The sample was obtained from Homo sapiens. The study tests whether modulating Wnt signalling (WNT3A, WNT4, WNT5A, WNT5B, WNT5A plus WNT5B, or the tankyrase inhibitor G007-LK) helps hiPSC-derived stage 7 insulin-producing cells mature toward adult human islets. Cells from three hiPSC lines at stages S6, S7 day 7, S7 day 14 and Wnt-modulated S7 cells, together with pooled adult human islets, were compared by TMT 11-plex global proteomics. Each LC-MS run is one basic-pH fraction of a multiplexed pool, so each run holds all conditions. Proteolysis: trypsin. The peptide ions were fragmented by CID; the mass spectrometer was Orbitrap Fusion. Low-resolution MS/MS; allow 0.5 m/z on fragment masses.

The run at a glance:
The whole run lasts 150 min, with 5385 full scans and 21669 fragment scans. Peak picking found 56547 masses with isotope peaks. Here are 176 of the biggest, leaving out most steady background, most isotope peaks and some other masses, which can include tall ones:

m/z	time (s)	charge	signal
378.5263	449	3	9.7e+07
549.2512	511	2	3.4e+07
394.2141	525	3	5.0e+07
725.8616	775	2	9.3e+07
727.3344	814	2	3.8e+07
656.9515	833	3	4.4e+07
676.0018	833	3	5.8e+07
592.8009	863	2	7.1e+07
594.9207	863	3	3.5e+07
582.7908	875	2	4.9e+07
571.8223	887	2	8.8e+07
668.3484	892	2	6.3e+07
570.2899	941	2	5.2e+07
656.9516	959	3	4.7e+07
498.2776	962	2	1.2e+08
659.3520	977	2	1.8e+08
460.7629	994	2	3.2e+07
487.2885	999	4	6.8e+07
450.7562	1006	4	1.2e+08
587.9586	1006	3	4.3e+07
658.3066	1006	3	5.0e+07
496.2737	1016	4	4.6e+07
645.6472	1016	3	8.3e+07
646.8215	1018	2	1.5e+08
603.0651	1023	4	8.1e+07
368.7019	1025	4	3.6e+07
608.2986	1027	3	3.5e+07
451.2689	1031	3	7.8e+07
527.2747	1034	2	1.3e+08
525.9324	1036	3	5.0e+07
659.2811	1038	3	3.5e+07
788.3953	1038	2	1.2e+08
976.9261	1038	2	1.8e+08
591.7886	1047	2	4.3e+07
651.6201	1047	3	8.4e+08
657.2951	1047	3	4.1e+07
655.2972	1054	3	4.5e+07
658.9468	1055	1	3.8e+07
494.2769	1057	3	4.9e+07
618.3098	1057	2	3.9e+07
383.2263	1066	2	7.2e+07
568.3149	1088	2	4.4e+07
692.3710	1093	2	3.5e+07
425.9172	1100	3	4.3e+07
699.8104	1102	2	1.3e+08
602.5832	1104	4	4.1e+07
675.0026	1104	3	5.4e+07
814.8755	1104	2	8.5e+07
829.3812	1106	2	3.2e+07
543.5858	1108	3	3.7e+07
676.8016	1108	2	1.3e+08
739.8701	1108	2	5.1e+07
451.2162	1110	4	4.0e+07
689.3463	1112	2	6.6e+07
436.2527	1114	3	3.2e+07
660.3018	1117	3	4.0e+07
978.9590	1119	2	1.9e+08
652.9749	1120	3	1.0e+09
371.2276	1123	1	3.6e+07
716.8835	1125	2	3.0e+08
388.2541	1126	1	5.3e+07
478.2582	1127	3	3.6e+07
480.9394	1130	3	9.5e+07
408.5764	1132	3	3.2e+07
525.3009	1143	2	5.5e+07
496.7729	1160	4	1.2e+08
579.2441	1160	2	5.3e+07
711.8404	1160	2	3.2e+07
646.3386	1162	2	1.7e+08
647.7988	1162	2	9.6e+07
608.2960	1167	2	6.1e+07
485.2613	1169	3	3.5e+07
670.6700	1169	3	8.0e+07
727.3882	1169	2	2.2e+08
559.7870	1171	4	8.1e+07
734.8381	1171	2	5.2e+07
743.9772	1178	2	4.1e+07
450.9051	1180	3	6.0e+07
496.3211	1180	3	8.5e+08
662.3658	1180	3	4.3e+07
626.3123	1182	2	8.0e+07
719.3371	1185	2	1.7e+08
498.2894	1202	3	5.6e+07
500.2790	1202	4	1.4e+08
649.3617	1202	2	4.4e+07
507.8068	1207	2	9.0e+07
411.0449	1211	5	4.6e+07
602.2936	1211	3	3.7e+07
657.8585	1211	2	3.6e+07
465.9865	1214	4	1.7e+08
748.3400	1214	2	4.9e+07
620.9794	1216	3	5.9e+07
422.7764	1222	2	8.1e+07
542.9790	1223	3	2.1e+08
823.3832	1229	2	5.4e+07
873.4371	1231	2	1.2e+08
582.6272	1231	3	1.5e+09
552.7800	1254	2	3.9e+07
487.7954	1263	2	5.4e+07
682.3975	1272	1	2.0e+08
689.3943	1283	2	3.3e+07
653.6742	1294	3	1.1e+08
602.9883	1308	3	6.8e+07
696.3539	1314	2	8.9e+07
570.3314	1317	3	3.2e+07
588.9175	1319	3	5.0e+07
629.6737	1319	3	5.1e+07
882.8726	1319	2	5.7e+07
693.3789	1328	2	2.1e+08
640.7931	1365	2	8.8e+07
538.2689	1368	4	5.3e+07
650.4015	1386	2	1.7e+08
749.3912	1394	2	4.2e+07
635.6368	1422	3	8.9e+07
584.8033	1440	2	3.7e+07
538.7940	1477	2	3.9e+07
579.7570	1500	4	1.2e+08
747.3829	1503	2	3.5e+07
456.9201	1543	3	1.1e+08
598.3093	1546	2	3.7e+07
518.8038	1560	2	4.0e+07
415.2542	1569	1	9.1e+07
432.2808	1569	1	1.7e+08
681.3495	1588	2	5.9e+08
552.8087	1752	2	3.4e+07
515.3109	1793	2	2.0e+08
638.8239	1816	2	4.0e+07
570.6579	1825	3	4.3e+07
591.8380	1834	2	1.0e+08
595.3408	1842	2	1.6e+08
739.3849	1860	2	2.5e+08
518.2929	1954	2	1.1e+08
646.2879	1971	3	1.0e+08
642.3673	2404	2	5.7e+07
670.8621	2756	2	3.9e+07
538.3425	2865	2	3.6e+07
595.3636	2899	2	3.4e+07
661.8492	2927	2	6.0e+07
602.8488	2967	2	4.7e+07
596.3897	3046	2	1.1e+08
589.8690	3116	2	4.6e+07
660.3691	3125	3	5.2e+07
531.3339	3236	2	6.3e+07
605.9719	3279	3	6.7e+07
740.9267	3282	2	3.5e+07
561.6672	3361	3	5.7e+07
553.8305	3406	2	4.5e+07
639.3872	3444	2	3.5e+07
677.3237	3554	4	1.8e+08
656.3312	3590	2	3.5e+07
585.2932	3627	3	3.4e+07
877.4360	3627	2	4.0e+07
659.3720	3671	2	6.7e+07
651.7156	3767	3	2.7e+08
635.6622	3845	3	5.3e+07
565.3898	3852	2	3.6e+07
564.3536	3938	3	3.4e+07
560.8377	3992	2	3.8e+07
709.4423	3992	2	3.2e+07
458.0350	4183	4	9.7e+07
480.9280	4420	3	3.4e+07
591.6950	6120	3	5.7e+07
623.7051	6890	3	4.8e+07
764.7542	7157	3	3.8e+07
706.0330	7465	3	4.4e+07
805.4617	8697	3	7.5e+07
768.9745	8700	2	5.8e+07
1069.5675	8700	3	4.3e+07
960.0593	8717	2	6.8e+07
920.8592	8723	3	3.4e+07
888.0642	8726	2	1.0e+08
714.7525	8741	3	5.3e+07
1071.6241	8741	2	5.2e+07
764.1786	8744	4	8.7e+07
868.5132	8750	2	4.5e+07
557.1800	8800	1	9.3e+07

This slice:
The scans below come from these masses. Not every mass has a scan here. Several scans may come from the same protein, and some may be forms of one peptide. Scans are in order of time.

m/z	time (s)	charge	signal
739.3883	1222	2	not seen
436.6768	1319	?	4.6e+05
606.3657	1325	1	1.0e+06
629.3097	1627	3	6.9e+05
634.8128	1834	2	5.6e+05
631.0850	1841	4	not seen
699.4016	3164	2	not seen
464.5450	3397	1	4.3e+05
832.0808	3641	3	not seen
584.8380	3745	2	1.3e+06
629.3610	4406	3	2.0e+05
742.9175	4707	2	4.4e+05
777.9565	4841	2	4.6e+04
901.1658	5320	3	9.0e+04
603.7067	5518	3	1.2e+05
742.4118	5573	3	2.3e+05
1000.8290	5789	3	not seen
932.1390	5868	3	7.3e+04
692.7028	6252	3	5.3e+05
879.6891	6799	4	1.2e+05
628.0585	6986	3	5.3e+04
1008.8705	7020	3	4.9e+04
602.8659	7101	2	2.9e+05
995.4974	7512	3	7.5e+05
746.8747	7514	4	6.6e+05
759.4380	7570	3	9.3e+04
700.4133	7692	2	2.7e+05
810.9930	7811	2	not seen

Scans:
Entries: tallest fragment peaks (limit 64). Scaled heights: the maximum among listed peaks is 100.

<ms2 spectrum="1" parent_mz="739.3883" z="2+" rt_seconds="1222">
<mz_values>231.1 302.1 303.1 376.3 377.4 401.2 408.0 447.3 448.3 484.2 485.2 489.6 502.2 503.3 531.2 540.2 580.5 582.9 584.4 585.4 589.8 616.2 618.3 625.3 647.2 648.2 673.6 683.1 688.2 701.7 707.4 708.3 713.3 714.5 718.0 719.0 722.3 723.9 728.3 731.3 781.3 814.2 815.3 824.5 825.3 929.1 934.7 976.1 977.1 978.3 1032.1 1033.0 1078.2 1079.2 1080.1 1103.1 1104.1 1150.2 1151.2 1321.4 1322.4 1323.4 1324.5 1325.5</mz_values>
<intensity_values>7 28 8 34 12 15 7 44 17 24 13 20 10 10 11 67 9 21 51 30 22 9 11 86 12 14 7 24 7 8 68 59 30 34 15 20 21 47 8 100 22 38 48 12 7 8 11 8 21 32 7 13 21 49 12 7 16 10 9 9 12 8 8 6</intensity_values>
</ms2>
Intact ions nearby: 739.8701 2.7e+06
Peak identities: none made
Assignment: unknown

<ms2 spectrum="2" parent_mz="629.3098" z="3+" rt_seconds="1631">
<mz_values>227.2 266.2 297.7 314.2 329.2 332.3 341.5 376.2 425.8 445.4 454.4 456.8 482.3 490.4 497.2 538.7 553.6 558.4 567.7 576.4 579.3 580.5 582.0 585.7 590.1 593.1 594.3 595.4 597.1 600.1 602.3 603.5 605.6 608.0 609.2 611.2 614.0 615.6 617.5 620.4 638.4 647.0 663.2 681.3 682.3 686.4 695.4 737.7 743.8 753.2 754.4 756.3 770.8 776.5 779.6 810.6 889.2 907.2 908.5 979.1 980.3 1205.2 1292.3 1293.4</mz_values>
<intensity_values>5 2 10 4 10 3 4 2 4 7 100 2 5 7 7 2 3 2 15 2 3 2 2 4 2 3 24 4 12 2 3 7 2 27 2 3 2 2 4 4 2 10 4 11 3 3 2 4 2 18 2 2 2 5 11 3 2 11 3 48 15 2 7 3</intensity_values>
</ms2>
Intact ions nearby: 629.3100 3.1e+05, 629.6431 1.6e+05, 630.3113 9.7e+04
Peak identities:
y3: 329.2
y5: 497.2
y6: 594.3
y6 2+: 297.7
y7: 681.3
y9: 907.2
y9 2+: 454.4
y11 2+: 567.7
b5: 753.2
b7: 979.1
b10: 1292.3
b10 2+: 647.0
b13 2+: 779.6
y7-H2O: 663.2
y6 13C: 595.4
y7 13C: 682.3
b5 13C: 754.4
b7 13C: 980.3
b10 13C: 1293.4
Assignment: (+229.16)-TGYSDPEPESPPAPGR
Assignment confidence: almost certain
Source protein: Lipase maturation factor 1 (LMF1, Q96S06)

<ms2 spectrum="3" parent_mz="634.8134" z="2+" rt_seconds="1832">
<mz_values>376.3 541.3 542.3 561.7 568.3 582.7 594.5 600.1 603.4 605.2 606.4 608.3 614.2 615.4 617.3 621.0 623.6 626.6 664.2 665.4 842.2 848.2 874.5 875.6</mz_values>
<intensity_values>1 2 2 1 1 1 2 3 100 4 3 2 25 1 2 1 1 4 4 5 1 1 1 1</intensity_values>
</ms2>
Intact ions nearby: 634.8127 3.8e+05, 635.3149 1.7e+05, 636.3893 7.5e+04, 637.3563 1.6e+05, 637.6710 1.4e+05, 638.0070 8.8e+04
Peak identities:
y5: 664.2
b3: 605.2
Assignment: (+229.16)-LM(+15.99)DLEC(+57.02)SR
Assignment confidence: about even
Source protein: Exocyst complex component 3 (EXOC3, O60645), if the peptide is right

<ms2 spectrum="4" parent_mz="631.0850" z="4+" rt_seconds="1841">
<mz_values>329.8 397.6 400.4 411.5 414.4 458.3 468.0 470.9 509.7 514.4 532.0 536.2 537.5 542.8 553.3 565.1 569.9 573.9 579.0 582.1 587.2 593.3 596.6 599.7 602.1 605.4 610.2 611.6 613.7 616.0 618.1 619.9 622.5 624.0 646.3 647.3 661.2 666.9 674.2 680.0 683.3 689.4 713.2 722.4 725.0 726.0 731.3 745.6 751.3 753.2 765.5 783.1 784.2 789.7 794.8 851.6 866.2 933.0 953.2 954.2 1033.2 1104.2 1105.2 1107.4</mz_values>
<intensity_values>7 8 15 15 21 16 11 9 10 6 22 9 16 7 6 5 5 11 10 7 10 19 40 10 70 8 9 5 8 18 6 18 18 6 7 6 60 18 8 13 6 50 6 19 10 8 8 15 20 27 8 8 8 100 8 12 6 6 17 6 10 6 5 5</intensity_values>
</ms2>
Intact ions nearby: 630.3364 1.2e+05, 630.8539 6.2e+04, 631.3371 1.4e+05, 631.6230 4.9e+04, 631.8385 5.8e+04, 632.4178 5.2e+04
Peak identities: none made
Assignment: unidentified

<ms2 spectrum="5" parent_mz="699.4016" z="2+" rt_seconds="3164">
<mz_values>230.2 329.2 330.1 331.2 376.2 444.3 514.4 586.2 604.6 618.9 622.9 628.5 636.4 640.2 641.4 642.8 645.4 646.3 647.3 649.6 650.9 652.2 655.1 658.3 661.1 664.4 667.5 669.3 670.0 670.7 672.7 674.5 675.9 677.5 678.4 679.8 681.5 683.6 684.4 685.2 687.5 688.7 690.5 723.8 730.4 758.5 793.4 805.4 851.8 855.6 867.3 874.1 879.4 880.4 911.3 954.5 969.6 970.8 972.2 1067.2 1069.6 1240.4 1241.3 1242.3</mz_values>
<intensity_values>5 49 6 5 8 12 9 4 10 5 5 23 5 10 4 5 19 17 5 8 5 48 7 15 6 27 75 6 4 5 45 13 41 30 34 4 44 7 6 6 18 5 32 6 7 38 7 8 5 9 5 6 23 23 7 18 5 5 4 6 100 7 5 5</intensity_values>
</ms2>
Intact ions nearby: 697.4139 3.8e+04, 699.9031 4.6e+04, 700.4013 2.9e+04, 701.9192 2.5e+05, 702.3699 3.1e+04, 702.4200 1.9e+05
Peak identities:
y3: 329.2
y6: 640.2
y10: 954.5
b1: 331.2
b5: 645.4
b6: 758.5
b7: 855.6
b9: 1069.6
y8-NH3: 793.4
b2 or y4: 444.3
precursor-H2O 2+: 690.5
y6 13C: 641.4
Assignment: (+229.16)-TLSGGIPVN(+0.98)GPR
Assignment confidence: almost certain
Source protein: Guanylate-binding protein 2 (GBP2, P32456)

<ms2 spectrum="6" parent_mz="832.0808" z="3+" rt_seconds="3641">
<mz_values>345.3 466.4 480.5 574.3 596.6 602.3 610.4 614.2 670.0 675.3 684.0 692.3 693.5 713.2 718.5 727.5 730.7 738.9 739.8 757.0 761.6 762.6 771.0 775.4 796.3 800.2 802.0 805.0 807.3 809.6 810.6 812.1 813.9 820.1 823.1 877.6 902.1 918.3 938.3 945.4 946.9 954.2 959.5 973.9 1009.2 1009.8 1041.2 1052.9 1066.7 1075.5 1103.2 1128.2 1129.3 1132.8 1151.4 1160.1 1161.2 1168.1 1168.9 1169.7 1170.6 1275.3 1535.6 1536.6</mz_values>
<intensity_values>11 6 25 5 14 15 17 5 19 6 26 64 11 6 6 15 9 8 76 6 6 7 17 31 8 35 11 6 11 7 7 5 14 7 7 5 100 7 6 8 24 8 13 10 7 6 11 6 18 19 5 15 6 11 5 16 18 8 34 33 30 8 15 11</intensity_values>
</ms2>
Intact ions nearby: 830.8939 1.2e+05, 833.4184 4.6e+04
Peak identities:
y7: 692.3
y8: 807.3
y14: 1535.6
y15 2+: 946.9
y17 2+: 1075.5
b1: 345.3
b3: 602.3
b4: 959.5
b4 2+: 480.5
b6 2+: 610.4
b7 2+: 684.0
b8 2+: 727.5
b9 2+: 771.0
b11 2+: 902.1
b12 2+: 945.4
b13 2+: 973.9
b15 2+: 1052.9
y7-NH3: 675.3
y17-H2O 2+: 1066.7
a3: 574.3
y14 13C: 1536.6
Assignment: (+229.16)-DQEK(+229.16)PYFSSFDSGASTNR
Assignment confidence: almost certain
Source protein: Nucleoporin NUP42 (NUP42, O15504)

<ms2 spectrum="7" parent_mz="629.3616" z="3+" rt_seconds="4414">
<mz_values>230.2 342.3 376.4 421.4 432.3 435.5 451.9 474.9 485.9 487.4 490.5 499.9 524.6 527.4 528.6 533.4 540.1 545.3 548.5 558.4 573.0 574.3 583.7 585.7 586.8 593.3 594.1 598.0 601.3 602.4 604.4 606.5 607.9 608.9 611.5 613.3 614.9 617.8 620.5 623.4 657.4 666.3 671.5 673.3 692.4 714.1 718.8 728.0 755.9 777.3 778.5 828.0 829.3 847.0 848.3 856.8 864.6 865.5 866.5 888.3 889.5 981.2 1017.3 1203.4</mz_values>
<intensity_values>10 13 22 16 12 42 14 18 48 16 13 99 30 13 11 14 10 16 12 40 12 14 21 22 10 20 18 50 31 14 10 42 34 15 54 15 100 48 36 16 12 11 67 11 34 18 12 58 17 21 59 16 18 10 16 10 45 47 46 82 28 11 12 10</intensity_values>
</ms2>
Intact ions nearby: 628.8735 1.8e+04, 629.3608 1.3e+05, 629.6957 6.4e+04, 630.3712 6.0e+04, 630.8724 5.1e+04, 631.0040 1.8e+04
Peak identities:
y4: 432.3
y5: 545.3
y6: 692.4
y8: 888.3
y14 2+: 778.5
b3: 527.4
b4 2+: 342.3
b6 2+: 435.5
b7 2+: 499.9
b8 2+: 548.5
b9 2+: 598.0
b10 2+: 671.5
b11 2+: 728.0
b12 2+: 777.3
b13 2+: 828.0
b14 2+: 856.8
b4-NH3: 666.3
precursor-H2O 3+: 623.4
y8 13C: 889.5
Assignment: (+229.16)-TPVRGEEPVFIVTGR
Assignment confidence: almost certain
Source protein: RNA-binding protein MEX3D (MEX3D, Q86XN8)

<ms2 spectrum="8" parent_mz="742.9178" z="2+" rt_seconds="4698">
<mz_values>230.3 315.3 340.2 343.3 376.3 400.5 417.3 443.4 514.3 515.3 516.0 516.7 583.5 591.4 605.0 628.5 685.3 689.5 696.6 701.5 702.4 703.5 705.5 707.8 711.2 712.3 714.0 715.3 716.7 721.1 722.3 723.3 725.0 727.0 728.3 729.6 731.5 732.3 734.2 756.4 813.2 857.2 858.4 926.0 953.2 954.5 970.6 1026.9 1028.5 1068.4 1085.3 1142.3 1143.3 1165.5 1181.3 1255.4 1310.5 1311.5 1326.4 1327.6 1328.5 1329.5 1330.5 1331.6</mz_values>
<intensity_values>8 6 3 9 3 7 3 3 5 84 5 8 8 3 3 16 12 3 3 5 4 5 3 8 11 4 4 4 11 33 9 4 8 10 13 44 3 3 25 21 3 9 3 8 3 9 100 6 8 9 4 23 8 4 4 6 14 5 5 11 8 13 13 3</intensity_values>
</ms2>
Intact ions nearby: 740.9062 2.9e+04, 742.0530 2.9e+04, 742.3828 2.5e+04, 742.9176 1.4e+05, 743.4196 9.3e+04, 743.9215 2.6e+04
Peak identities:
y3: 417.3
y6: 756.4
y7: 857.2
y8: 970.6
y10: 1142.3
b1: 343.3
b3: 515.3
b4: 628.5
b5: 729.6
b7: 954.5
b10: 1310.5
y4-NH3: 514.3
b5-H2O: 711.2
a1: 315.3
a5: 701.5
b8 or y9-NH3: 1068.4
precursor-H2O 2+: 734.2
b5-H2O 13C: 712.3
y7 13C: 858.4
y10 13C: 1143.3
b10 13C: 1311.5
Assignment: (+229.16)-IGDLTPQNLER
Assignment confidence: almost certain
Source protein: Zinc finger protein 292 (ZNF292, O60281)

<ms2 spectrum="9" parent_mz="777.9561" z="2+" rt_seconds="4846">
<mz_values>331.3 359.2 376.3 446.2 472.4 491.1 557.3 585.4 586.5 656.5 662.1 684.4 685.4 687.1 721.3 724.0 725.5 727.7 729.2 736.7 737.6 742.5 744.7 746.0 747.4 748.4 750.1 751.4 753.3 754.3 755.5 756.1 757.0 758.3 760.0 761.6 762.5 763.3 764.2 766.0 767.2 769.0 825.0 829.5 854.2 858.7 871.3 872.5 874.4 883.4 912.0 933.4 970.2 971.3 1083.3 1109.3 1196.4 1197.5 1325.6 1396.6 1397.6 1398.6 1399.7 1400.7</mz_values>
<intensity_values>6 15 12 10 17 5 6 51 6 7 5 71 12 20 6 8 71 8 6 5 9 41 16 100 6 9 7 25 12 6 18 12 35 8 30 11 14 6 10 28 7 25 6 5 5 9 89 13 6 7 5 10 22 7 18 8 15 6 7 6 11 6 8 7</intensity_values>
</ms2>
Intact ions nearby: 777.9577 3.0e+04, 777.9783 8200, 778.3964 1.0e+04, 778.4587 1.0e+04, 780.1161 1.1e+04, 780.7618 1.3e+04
Peak identities:
y4: 446.2
y8: 871.3
y9: 970.2
y10: 1083.3
y11: 1196.4
b1: 359.2
b2: 472.4
b3: 585.4
b4: 684.4
y8-NH3: 854.2
b5-H2O: 763.3
a1: 331.3
a4: 656.5
a5: 753.3
precursor-H2O 2+: 769.0
b3 13C: 586.5
b4 13C: 685.4
y8 13C: 872.5
y9 13C: 971.3
y11 13C: 1197.5
Assignment: (+229.16)-ELLVPQAEVTAR
Assignment confidence: highly likely
Source protein: Protein sidekick-1 (SDK1, Q7Z5N4)

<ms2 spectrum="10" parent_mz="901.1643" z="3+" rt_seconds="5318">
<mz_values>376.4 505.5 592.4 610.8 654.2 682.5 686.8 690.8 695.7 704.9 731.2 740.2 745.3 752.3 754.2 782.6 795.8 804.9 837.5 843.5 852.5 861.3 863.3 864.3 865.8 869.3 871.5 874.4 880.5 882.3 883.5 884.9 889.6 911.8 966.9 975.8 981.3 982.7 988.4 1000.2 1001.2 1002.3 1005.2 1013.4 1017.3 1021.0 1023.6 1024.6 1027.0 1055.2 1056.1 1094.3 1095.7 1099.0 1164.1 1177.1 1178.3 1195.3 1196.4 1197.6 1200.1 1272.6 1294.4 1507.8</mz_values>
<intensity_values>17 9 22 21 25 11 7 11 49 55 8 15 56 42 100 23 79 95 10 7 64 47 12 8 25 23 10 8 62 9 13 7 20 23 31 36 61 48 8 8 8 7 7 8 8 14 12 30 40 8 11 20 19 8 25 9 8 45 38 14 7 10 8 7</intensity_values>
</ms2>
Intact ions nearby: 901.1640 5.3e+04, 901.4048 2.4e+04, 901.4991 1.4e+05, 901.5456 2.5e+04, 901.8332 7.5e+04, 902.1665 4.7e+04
Peak identities:
y1: 376.4
y2: 505.5
y3: 592.4
y4: 752.3
y5: 880.5
y6: 981.3
y7: 1094.3
y8: 1195.3
y16 2+: 1001.2
b5: 871.5
b8 2+: 610.8
b9 2+: 654.2
b10 2+: 704.9
b11 2+: 754.2
b12 2+: 804.9
b13 2+: 861.3
b14 2+: 911.8
b15 2+: 975.8
b17 2+: 1099.0
b18 2+: 1164.1
a5: 843.5
y5-NH3 or y13-H2O 2+: 863.3
y8 13C: 1196.4
Assignment: (+229.16)-K(+229.16)GGGISFNSTVTLTQC(+57.02)SEK(+229.16)
Assignment confidence: almost certain
Source protein: Developmentally-regulated GTP-binding protein 2 (DRG2, P55039)

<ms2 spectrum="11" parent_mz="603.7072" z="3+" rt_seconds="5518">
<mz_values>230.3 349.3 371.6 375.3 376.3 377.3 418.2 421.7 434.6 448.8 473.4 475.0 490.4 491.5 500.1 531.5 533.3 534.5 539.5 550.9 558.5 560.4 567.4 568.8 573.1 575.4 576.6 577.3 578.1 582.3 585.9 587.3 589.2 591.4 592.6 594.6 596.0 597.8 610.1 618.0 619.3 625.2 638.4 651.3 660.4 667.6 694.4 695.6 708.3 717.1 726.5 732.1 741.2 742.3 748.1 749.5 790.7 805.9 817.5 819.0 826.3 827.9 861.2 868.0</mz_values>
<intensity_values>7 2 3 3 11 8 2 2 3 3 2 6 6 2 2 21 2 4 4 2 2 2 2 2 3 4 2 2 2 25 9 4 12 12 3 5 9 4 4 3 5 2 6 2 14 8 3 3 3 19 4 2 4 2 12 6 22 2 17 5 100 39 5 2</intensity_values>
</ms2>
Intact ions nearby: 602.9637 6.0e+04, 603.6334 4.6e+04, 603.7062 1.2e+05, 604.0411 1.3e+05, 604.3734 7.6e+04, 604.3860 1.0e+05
Peak identities:
y1: 376.3
y3: 534.5
y4: 591.4
y5 2+: 475.0
y6 2+: 531.5
y7 2+: 596.0
y8 2+: 660.4
y9 2+: 717.1
b2: 490.4
b3: 619.3
b7 2+: 638.4
a1: 349.3
b2 13C: 491.5
y4 13C: 592.6
Assignment: (+229.16)-FIEELK(+229.16)GGTK(+229.16)
Assignment confidence: almost certain
Source protein: Protein OS-9 (OS9, Q13438)

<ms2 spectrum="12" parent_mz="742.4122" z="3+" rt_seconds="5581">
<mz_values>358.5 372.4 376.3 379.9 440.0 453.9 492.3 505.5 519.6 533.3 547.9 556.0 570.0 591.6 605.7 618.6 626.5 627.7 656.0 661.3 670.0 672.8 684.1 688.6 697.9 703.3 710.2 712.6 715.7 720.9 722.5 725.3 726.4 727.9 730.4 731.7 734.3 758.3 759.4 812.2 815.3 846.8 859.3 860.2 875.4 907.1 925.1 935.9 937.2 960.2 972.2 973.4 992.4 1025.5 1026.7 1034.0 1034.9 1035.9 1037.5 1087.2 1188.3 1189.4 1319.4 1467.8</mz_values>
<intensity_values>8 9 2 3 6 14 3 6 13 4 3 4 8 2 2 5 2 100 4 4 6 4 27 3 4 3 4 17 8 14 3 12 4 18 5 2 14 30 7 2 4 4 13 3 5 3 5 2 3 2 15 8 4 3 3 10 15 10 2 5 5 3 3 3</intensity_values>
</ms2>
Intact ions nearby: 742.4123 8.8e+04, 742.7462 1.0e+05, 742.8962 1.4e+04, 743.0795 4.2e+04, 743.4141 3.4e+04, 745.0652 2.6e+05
Peak identities:
y5: 533.3
y6: 661.3
y7: 758.3
y8: 859.3
y9: 972.2
y12: 1319.4
b3 2+: 372.4
b4 2+: 453.9
b5: 1037.5
b5 2+: 519.6
b6 2+: 570.0
b7 2+: 627.7
b8 2+: 684.1
b9: 1467.8
b9 2+: 734.3
b11 2+: 846.8
b12 2+: 875.4
b13 2+: 925.1
b3-H2O or b9-H2O 2+: 725.3
y7 13C: 759.4
y8 13C: 860.2
y9 13C: 973.4
Assignment: (+229.16)-K(+229.16)GVYMTDITPQGVAMR
Assignment confidence: almost certain
Source protein: Na(+)/H(+) exchange regulatory cofactor NHE-RF3 (PDZK1, Q5T2W1) (or a close relative)

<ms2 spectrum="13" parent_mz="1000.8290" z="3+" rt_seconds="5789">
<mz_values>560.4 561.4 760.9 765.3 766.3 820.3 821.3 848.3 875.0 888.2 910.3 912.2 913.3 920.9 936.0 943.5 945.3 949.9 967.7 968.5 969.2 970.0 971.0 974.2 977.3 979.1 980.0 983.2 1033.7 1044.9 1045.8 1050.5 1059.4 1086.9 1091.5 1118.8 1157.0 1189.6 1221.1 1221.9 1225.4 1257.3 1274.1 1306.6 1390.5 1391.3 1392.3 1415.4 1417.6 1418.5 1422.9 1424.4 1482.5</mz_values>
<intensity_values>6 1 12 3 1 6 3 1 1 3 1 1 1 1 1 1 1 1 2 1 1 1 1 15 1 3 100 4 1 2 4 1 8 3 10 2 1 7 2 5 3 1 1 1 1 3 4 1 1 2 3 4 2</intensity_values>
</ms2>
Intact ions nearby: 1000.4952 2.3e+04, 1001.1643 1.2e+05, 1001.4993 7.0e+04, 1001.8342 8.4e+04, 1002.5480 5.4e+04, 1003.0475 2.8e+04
Peak identities:
y3: 560.4
y5: 820.3
y9 2+: 760.9
y14 2+: 1044.9
b4: 765.3
b14 2+: 1091.5
y3 13C: 561.4
b4 13C: 766.3
y5 13C: 821.3
Assignment: (+229.16)-C(+57.02)VFEM(+15.99)PNENDK(+229.16)LNDMEPSK(+229.16)
Assignment confidence: almost certain
Source protein: Vesicle-associated membrane protein-associated protein A (VAPA, Q9P0L0)

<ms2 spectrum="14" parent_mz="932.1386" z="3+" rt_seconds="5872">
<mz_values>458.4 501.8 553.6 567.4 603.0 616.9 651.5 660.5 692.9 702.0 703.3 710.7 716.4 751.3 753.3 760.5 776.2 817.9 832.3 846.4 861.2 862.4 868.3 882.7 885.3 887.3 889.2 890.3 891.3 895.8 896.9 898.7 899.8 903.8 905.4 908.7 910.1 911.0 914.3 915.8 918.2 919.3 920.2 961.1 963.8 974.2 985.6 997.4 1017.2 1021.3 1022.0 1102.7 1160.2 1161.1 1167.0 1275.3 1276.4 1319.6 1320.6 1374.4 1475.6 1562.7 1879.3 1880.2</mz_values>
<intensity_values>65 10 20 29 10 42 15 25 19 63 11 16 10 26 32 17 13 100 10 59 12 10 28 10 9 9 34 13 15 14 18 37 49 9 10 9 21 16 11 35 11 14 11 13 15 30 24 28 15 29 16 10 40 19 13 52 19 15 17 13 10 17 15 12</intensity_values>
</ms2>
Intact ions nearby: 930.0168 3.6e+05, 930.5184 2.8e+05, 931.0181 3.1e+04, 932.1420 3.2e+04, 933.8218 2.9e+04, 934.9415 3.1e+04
Peak identities:
y6: 753.3
y7: 868.3
y8: 997.4
y9: 1160.2
y10: 1275.3
y11: 1374.4
y12: 1475.6
y13: 1562.7
y15 2+: 896.9
b4 2+: 458.4
b5 2+: 501.8
b6 2+: 567.4
b7 2+: 616.9
b8: 1319.6
b8 2+: 660.5
b9 2+: 710.7
b10 2+: 760.5
b12 2+: 899.8
b13 2+: 963.8
b14 2+: 1021.3
b16 2+: 1167.0
b10-H2O 2+: 751.3
b11 2+ or y19 3+: 817.9
y9 13C: 1161.1
y10 13C: 1276.4
Assignment: (+229.16)-NK(+229.16)VDSMVSTVDYEDYQSVTR
Assignment confidence: almost certain
Source protein: Serine/threonine-protein kinase ATR (ATR, Q13535)

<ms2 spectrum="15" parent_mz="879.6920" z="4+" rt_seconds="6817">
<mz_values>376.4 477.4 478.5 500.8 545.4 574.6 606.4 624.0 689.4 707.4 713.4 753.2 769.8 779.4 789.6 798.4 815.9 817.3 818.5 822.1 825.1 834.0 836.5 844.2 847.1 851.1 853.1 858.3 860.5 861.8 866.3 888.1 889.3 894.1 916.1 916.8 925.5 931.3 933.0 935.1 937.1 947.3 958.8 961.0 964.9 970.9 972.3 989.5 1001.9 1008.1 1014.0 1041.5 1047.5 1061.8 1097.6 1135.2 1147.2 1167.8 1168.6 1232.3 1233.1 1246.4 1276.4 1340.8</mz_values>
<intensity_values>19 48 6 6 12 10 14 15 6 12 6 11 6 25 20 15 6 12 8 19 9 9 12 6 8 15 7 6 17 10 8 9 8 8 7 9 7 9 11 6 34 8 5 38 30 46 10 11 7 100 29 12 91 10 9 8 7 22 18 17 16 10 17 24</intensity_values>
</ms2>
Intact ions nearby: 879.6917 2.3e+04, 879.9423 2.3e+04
Peak identities:
y1: 376.4
y2: 477.4
y3: 606.4
y4: 707.4
y5: 836.5
y10 2+: 798.4
y11 2+: 834.0
y21 3+: 935.1
y22 3+: 958.8
b3: 545.4
b5: 713.4
b6: 860.5
b10 2+: 624.0
b13 2+: 817.3
b15 2+: 925.5
b16 2+: 961.0
b17 2+: 989.5
b21 2+: 1340.8
y4-H2O: 689.4
y13-H2O 2+: 933.0
b20 2+ or y19-H2O 2+: 1276.4
y2 13C: 478.5
Assignment: (+229.16)-SDLPAFSAEVEEESEAGK(+229.16)ESEETETK(+229.16)
Assignment confidence: almost certain
Source protein: Zinc finger protein 292 (ZNF292, O60281)

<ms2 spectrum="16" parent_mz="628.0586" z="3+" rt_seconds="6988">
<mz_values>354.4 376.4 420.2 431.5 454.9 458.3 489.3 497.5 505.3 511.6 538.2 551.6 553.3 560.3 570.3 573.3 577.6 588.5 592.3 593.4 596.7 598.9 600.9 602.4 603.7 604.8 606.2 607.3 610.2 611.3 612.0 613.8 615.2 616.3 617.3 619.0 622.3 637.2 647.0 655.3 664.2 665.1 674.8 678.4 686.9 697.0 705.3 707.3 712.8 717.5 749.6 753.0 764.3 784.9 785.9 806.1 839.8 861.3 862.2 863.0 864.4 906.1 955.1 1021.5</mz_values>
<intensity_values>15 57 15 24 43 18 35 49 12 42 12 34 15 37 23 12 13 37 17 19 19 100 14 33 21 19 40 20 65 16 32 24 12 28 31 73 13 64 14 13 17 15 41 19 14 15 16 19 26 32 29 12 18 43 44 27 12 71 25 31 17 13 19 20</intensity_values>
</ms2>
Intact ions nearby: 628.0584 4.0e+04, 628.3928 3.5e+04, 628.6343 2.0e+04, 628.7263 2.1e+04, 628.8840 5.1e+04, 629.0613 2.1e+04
Peak identities:
y5: 553.3
y6: 610.2
y7: 707.3
y7 2+: 354.4
y8: 764.3
y9 2+: 431.5
b6 2+: 454.9
b7: 1021.5
b7 2+: 511.6
b8 2+: 560.3
b9 2+: 588.5
b10 2+: 637.2
b13 2+: 749.6
b14 2+: 806.1
precursor-H2O 3+: 622.3
y6 13C: 611.3
Assignment: (+229.16)-VRPVLNLPGPGPALPR
Assignment confidence: almost certain
Source protein: Uncharacterized protein MISP3 (MISP3, Q96FF7)

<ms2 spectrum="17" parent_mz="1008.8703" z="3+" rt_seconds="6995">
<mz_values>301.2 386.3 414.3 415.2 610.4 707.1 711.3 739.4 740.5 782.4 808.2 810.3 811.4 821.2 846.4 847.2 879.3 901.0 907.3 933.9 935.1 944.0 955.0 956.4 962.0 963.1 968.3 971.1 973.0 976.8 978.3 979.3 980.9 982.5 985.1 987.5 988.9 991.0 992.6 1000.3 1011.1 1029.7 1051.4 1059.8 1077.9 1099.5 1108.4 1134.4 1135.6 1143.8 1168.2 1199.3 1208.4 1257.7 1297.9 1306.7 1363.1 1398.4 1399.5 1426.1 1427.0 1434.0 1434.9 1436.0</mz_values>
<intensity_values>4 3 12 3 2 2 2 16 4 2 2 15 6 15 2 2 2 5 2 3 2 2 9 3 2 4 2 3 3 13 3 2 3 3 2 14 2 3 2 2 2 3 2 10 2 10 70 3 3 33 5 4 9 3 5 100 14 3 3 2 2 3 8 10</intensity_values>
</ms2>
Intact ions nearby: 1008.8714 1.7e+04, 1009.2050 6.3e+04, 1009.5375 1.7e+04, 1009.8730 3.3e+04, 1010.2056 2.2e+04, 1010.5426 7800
Peak identities:
y6: 711.3
y16 2+: 821.2
y18 2+: 933.9
y22 2+: 1108.4
y23 2+: 1143.8
y24 2+: 1208.4
y27 2+: 1363.1
b1: 301.2
b2: 414.3
b4: 610.4
b5: 739.4
b6: 810.3
a2: 386.3
y9-NH3 or b8-NH3: 987.5
b20 2+ or y21 2+: 1059.8
y22-NH3 2+ or y22-H2O 2+: 1099.5
b2 13C: 415.2
b5 13C: 740.5
b6 13C: 811.4
Assignment: (+229.16)-ALPVEAPPPGPEGAPSAPRPVPGAC(+57.02)FTR
Assignment confidence: almost certain
Source protein: Protein adenylyltransferase SelO, mitochondrial (SELENOO, Q9BVL4)

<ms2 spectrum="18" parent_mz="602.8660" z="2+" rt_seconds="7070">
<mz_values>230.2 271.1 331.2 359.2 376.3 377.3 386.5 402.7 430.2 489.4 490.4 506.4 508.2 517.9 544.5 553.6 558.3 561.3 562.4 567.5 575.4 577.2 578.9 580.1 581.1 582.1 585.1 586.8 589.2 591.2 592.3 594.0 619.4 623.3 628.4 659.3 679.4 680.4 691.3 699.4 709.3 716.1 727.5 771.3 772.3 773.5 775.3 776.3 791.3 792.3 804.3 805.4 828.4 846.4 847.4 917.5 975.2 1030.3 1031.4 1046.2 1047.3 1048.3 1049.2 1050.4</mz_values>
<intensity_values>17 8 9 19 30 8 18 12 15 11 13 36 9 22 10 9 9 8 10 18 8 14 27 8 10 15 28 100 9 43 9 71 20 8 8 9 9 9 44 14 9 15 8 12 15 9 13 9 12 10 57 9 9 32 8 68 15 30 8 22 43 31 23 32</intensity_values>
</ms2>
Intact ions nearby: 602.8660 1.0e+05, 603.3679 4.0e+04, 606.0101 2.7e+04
Peak identities:
y5: 628.4
y6: 775.3
y7: 846.4
b1: 359.2
b2: 430.2
b3: 577.2
b4: 691.3
b5: 804.3
b6: 917.5
b7: 1030.3
y2-NH3: 271.1
a1: 331.2
precursor-H2O 2+: 594.0
b5 13C: 805.4
y7 13C: 847.4
b7 13C: 1031.4
Assignment: (+229.16)-EAFNLLLR
Assignment confidence: almost certain
Source protein: Dehydrogenase/reductase SDR family member 13 (DHRS13, Q6UX07)

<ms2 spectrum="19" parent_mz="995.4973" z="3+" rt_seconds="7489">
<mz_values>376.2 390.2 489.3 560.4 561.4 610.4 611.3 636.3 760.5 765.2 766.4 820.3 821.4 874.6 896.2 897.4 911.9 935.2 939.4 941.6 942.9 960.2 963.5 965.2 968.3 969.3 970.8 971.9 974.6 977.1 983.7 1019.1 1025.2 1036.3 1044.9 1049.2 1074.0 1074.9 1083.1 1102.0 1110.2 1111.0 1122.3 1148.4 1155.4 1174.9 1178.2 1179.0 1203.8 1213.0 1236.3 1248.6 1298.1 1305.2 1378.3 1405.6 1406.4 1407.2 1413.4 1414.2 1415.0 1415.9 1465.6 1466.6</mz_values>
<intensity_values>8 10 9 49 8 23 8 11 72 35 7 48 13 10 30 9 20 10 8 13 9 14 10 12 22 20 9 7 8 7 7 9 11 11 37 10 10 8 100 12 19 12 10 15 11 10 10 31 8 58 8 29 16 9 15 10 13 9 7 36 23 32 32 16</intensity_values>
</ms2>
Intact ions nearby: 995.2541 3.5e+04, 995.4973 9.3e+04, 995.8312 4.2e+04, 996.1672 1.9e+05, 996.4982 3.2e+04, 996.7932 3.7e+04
Relative to scan 13, the neutral mass is about 16.00 Da lighter. Recurring here: that scan's b4, y3, y5, y9 2+ and y14 2+. Shifted by that mass, divided by the ion's charge: scan 13's b14 2+ to 1083.1.
Peak identities:
y1: 376.2
y3: 560.4
y5: 820.3
y6: 935.2
y7: 1049.2
y9 2+: 760.5
y12 2+: 939.4
y14 2+: 1044.9
y16 2+: 1174.9
y17 2+: 1248.6
y18 2+: 1298.1
b1: 390.2
b2: 489.3
b3: 636.3
b4: 765.2
b5: 896.2
b8: 1236.3
b10: 1465.6
b11 2+: 911.9
b12 2+: 968.3
b14 2+: 1083.1
b15 2+: 1148.4
b16 2+: 1213.0
b18 2+: 1305.2
b14-H2O 2+: 1074.0
y3 13C: 561.4
b4 13C: 766.4
y5 13C: 821.4
b5 13C: 897.4
b10 13C: 1466.6
Assignment: (+229.16)-C(+57.02)VFEMPNENDK(+229.16)LNDMEPSK(+229.16)
Assignment confidence: almost certain
Source protein: Vesicle-associated membrane protein-associated protein A (VAPA, Q9P0L0)

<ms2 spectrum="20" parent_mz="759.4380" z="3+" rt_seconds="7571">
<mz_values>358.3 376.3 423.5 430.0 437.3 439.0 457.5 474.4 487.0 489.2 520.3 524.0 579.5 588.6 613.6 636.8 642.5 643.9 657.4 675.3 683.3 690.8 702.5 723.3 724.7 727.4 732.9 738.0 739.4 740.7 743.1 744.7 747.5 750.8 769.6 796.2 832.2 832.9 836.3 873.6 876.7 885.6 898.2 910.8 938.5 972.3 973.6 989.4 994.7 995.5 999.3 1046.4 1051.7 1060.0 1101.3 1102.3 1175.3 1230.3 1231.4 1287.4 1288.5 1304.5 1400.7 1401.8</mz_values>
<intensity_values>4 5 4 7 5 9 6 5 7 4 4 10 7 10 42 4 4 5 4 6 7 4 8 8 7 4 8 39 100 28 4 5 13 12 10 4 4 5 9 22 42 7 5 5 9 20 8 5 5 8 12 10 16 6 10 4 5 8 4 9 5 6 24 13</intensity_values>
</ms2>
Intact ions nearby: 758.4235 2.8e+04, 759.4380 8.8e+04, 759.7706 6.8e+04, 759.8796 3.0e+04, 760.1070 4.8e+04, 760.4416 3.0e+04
Peak identities:
y1: 376.3
y2: 489.2
y4: 739.4
y5: 876.7
y7: 1046.4
y7 2+: 524.0
y8 2+: 588.6
b3: 613.6
b7: 1101.3
b10: 1400.7
b11 2+: 769.6
b4-H2O: 723.3
y5 2+ or b2-H2O: 439.0
b7 13C: 1102.3
b10 13C: 1401.8
Assignment: (+229.16)-LNRQQTMELGHHILK(+229.16)
Assignment confidence: less likely
Not ruled out: (+229.16)-QEEK(+229.16)EQIK(+229.16)SLNSR (less likely)
The evidence is split between these peptides.
Source protein: Protein TANC1 (TANC1, Q9C0D5), if the peptide is right

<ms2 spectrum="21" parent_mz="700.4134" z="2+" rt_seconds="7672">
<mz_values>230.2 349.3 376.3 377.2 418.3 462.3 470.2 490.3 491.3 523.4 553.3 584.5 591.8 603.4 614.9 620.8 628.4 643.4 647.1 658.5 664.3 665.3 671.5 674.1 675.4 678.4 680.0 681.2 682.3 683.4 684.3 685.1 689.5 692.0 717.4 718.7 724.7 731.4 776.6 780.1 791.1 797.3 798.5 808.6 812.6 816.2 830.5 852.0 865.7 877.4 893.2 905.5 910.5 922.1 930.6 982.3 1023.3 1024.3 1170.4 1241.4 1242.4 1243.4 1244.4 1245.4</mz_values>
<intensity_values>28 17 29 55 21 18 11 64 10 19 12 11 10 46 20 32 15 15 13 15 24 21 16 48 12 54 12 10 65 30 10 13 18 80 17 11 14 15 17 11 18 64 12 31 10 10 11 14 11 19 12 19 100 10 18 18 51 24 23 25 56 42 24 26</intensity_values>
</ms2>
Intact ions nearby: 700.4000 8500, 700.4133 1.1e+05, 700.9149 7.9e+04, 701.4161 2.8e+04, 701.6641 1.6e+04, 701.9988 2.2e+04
Peak identities:
y1: 376.3
y2: 523.4
y3: 683.4
y4: 797.3
y5: 910.5
b1: 377.2
b2: 490.3
b3: 603.4
b4: 717.4
b5: 877.4
a1: 349.3
a2: 462.3
b2 13C: 491.3
y3 13C: 684.3
y4 13C: 798.5
Assignment: (+229.16)-FIINC(+57.02)FK(+229.16)
Assignment confidence: almost certain
Source protein: Motile sperm domain-containing protein 2 (MOSPD2, Q8NHP6)

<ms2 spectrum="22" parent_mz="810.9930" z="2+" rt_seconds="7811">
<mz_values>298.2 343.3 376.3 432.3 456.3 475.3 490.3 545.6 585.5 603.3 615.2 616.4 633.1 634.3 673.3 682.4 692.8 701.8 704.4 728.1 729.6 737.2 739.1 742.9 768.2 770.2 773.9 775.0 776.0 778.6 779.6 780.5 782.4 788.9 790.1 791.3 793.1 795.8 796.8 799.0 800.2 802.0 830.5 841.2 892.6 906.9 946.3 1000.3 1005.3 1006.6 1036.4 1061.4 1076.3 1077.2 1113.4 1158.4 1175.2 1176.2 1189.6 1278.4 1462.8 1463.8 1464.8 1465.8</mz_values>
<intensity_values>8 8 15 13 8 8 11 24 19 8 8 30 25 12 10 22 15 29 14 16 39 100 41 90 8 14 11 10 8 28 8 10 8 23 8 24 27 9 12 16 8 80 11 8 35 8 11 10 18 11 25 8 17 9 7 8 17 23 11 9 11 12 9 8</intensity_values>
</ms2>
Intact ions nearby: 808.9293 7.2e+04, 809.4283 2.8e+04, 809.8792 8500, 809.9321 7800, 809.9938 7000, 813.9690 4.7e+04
Peak identities:
y1: 376.3
y2: 490.3
y3: 603.3
y4: 704.4
y5: 791.3
y6: 892.6
y9: 1189.6
b2: 432.3
b3: 545.6
b4: 616.4
b5: 729.6
b6: 830.5
y3-H2O: 585.5
precursor-H2O 2+: 802.0
Assignment: (+229.16)-AMLALTSTLNK(+229.16)
Assignment confidence: almost certain
Source protein: Protein OS-9 (OS9, Q13438)

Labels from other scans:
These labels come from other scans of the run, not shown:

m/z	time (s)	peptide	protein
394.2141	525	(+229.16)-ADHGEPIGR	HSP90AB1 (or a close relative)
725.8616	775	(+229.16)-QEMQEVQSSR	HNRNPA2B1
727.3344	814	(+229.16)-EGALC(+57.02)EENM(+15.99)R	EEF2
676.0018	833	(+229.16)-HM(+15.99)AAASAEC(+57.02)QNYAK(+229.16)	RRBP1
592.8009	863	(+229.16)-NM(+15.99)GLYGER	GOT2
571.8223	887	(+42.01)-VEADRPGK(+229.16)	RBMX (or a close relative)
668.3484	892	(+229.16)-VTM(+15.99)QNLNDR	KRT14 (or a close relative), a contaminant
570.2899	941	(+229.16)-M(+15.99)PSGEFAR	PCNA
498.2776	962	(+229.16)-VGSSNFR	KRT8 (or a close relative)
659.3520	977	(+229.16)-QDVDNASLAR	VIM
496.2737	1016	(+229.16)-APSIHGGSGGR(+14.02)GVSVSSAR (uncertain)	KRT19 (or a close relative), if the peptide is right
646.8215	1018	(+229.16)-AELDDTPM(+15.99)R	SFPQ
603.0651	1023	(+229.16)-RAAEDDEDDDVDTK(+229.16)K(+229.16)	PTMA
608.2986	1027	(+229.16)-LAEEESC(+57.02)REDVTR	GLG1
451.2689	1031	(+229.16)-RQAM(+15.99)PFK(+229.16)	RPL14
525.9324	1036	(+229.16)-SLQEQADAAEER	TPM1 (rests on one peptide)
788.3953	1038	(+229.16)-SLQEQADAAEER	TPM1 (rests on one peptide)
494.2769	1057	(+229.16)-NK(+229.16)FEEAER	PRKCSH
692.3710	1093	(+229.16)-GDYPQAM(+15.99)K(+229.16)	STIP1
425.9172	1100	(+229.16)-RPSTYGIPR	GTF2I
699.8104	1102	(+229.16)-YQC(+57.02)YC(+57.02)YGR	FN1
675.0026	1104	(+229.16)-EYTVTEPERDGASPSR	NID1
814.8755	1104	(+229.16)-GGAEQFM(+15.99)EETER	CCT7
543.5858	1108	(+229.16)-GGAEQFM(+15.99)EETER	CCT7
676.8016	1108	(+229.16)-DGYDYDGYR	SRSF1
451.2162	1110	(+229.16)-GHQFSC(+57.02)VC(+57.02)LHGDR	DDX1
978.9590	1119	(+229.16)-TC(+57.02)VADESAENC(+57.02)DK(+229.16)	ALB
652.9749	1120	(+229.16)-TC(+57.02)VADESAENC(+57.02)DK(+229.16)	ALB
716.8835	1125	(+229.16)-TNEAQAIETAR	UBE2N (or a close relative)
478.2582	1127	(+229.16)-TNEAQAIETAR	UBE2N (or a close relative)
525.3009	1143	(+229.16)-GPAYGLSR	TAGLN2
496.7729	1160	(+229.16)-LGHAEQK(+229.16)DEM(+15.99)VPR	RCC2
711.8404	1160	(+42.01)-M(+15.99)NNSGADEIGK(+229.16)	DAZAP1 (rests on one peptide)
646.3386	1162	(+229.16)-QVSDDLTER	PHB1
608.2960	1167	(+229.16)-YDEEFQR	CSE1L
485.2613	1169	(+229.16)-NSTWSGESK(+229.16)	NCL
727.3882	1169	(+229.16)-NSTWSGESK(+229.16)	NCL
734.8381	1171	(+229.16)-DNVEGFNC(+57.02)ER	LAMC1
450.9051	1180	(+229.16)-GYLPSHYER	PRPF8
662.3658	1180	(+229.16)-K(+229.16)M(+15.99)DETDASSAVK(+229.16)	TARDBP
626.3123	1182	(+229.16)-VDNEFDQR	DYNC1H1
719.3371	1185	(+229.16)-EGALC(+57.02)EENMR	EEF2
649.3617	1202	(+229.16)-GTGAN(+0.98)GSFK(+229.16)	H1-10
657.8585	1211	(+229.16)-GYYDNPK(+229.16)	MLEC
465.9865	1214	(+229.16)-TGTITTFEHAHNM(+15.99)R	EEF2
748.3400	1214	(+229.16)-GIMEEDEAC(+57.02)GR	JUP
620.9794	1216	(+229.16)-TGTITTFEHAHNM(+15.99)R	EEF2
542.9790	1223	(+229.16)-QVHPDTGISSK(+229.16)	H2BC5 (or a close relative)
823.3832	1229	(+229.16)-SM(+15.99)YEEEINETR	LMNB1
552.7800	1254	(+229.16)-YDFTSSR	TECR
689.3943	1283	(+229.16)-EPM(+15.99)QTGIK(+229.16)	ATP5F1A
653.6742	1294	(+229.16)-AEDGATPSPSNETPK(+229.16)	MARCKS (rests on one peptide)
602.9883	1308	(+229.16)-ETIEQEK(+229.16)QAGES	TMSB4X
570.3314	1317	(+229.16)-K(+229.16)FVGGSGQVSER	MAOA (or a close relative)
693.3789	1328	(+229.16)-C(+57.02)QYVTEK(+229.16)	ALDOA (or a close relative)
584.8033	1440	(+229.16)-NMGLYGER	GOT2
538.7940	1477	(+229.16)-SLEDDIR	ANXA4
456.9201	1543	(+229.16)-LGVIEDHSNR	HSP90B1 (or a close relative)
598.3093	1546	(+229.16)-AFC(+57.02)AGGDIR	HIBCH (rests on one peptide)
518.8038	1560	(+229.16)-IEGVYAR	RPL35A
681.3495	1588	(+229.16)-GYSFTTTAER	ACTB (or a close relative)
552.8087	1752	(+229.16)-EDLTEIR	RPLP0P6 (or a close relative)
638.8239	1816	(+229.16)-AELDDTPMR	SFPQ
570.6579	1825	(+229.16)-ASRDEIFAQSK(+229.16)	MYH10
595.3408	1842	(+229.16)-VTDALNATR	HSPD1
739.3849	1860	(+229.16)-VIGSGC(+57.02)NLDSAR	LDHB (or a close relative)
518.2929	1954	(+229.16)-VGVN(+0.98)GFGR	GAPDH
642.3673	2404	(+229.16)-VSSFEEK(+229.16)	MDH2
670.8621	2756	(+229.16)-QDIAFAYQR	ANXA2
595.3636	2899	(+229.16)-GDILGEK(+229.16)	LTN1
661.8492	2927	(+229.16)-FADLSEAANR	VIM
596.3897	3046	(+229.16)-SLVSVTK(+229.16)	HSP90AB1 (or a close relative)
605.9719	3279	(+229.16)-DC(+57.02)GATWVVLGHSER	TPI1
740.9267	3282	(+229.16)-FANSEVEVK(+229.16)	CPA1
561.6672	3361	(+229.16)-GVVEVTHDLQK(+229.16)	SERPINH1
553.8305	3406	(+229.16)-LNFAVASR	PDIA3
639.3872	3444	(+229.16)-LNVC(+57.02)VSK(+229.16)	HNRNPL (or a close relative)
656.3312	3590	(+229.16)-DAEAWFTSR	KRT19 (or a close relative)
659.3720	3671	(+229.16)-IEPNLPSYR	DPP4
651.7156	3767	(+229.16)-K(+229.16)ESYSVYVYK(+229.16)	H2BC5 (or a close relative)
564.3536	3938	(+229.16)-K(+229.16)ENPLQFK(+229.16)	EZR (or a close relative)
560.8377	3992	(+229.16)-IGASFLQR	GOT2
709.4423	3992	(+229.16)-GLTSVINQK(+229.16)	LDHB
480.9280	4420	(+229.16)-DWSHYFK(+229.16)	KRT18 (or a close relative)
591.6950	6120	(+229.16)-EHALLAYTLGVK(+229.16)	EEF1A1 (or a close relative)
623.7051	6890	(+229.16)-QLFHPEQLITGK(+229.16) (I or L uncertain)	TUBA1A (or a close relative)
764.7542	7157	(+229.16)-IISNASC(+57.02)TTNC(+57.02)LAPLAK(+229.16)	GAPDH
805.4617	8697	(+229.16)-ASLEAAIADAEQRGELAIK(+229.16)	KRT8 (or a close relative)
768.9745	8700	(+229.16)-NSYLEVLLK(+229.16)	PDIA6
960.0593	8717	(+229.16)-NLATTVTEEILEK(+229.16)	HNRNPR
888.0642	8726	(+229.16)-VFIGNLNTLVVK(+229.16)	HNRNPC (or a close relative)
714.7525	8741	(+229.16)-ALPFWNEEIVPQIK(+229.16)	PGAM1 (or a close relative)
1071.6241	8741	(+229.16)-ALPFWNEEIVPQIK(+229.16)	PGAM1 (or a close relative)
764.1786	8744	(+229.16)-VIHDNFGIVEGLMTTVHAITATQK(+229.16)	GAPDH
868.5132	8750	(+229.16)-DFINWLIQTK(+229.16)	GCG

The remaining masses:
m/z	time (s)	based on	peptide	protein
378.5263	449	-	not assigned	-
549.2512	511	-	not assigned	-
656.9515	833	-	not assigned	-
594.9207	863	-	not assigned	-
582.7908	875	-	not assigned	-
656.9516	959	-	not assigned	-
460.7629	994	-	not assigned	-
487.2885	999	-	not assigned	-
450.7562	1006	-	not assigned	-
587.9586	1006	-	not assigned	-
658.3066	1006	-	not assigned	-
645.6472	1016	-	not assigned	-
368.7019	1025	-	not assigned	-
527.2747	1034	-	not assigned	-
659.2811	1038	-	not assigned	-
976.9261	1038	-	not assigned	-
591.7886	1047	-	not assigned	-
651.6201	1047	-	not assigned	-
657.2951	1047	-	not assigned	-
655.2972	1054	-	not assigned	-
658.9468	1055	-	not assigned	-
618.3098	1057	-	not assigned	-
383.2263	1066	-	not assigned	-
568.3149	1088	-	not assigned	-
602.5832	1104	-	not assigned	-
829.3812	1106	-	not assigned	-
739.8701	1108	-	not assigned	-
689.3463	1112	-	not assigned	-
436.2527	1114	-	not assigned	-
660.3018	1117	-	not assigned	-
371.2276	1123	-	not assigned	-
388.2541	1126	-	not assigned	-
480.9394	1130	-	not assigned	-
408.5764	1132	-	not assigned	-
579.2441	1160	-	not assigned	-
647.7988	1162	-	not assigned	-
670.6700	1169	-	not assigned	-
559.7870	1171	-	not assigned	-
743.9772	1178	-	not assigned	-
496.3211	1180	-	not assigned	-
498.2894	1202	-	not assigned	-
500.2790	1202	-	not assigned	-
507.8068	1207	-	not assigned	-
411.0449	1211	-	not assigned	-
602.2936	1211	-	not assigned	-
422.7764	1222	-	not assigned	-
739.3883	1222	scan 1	not assigned	-
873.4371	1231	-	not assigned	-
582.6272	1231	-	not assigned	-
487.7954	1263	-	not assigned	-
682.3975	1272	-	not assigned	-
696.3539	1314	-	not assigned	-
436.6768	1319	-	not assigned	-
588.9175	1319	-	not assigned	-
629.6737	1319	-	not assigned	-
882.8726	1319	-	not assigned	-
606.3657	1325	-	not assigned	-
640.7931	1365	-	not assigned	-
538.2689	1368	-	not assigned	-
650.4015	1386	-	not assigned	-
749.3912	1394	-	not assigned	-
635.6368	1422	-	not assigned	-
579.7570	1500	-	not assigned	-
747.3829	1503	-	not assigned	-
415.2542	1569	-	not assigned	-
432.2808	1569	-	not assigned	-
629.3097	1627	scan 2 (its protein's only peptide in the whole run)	(+229.16)-TGYSDPEPESPPAPGR	LMF1 (rests on one peptide)
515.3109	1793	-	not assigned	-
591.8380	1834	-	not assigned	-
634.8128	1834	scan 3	(+229.16)-LM(+15.99)DLEC(+57.02)SR (uncertain)	EXOC3, if the peptide is right
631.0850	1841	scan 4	not assigned	-
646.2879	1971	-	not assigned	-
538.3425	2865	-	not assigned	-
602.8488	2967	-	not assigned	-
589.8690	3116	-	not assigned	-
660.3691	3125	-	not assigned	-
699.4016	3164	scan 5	(+229.16)-TLSGGIPVN(+0.98)GPR	GBP2
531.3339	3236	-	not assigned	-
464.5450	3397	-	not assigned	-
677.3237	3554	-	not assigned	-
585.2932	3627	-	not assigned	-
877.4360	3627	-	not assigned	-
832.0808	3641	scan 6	(+229.16)-DQEK(+229.16)PYFSSFDSGASTNR	NUP42
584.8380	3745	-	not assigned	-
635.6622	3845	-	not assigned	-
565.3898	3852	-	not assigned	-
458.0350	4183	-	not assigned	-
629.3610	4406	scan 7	(+229.16)-TPVRGEEPVFIVTGR	MEX3D
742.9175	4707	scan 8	(+229.16)-IGDLTPQNLER	ZNF292
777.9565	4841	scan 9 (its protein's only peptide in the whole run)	(+229.16)-ELLVPQAEVTAR	SDK1 (rests on one peptide)
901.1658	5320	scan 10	(+229.16)-K(+229.16)GGGISFNSTVTLTQC(+57.02)SEK(+229.16)	DRG2
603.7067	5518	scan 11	(+229.16)-FIEELK(+229.16)GGTK(+229.16)	OS9
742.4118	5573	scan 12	(+229.16)-K(+229.16)GVYMTDITPQGVAMR	PDZK1 (or a close relative)
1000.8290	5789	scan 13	(+229.16)-C(+57.02)VFEM(+15.99)PNENDK(+229.16)LNDMEPSK(+229.16)	VAPA
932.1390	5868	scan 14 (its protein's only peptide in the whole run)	(+229.16)-NK(+229.16)VDSMVSTVDYEDYQSVTR	ATR (rests on one peptide)
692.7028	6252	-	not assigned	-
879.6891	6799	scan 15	(+229.16)-SDLPAFSAEVEEESEAGK(+229.16)ESEETETK(+229.16)	ZNF292
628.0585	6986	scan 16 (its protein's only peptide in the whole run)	(+229.16)-VRPVLNLPGPGPALPR	MISP3 (rests on one peptide)
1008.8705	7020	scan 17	(+229.16)-ALPVEAPPPGPEGAPSAPRPVPGAC(+57.02)FTR	SELENOO
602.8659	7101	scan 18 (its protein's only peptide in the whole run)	(+229.16)-EAFNLLLR	DHRS13 (rests on one peptide)
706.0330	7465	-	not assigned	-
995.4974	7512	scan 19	(+229.16)-C(+57.02)VFEMPNENDK(+229.16)LNDMEPSK(+229.16)	VAPA
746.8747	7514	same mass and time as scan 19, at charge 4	(+229.16)-C(+57.02)VFEMPNENDK(+229.16)LNDMEPSK(+229.16)	VAPA
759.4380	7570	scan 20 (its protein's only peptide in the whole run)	(+229.16)-LNRQQTMELGHHILK(+229.16) (only a guess)	TANC1, if the peptide is right (rests on one peptide)
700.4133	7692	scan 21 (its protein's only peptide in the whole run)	(+229.16)-FIINC(+57.02)FK(+229.16)	MOSPD2 (rests on one peptide)
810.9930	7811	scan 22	(+229.16)-AMLALTSTLNK(+229.16)	OS9
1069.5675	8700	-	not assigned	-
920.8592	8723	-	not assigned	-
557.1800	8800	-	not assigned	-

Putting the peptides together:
- Scans 8 and 15: 2 peptides of Zinc finger protein 292 (ZNF292, O60281). These scans cover residues 1013-1023 and 2141-2166 of its 2723 residues.
- Scans 11 and 22: 2 peptides of Protein OS-9 (OS9, Q13438). These scans cover residues 368-377 and 489-499 of its 667 residues.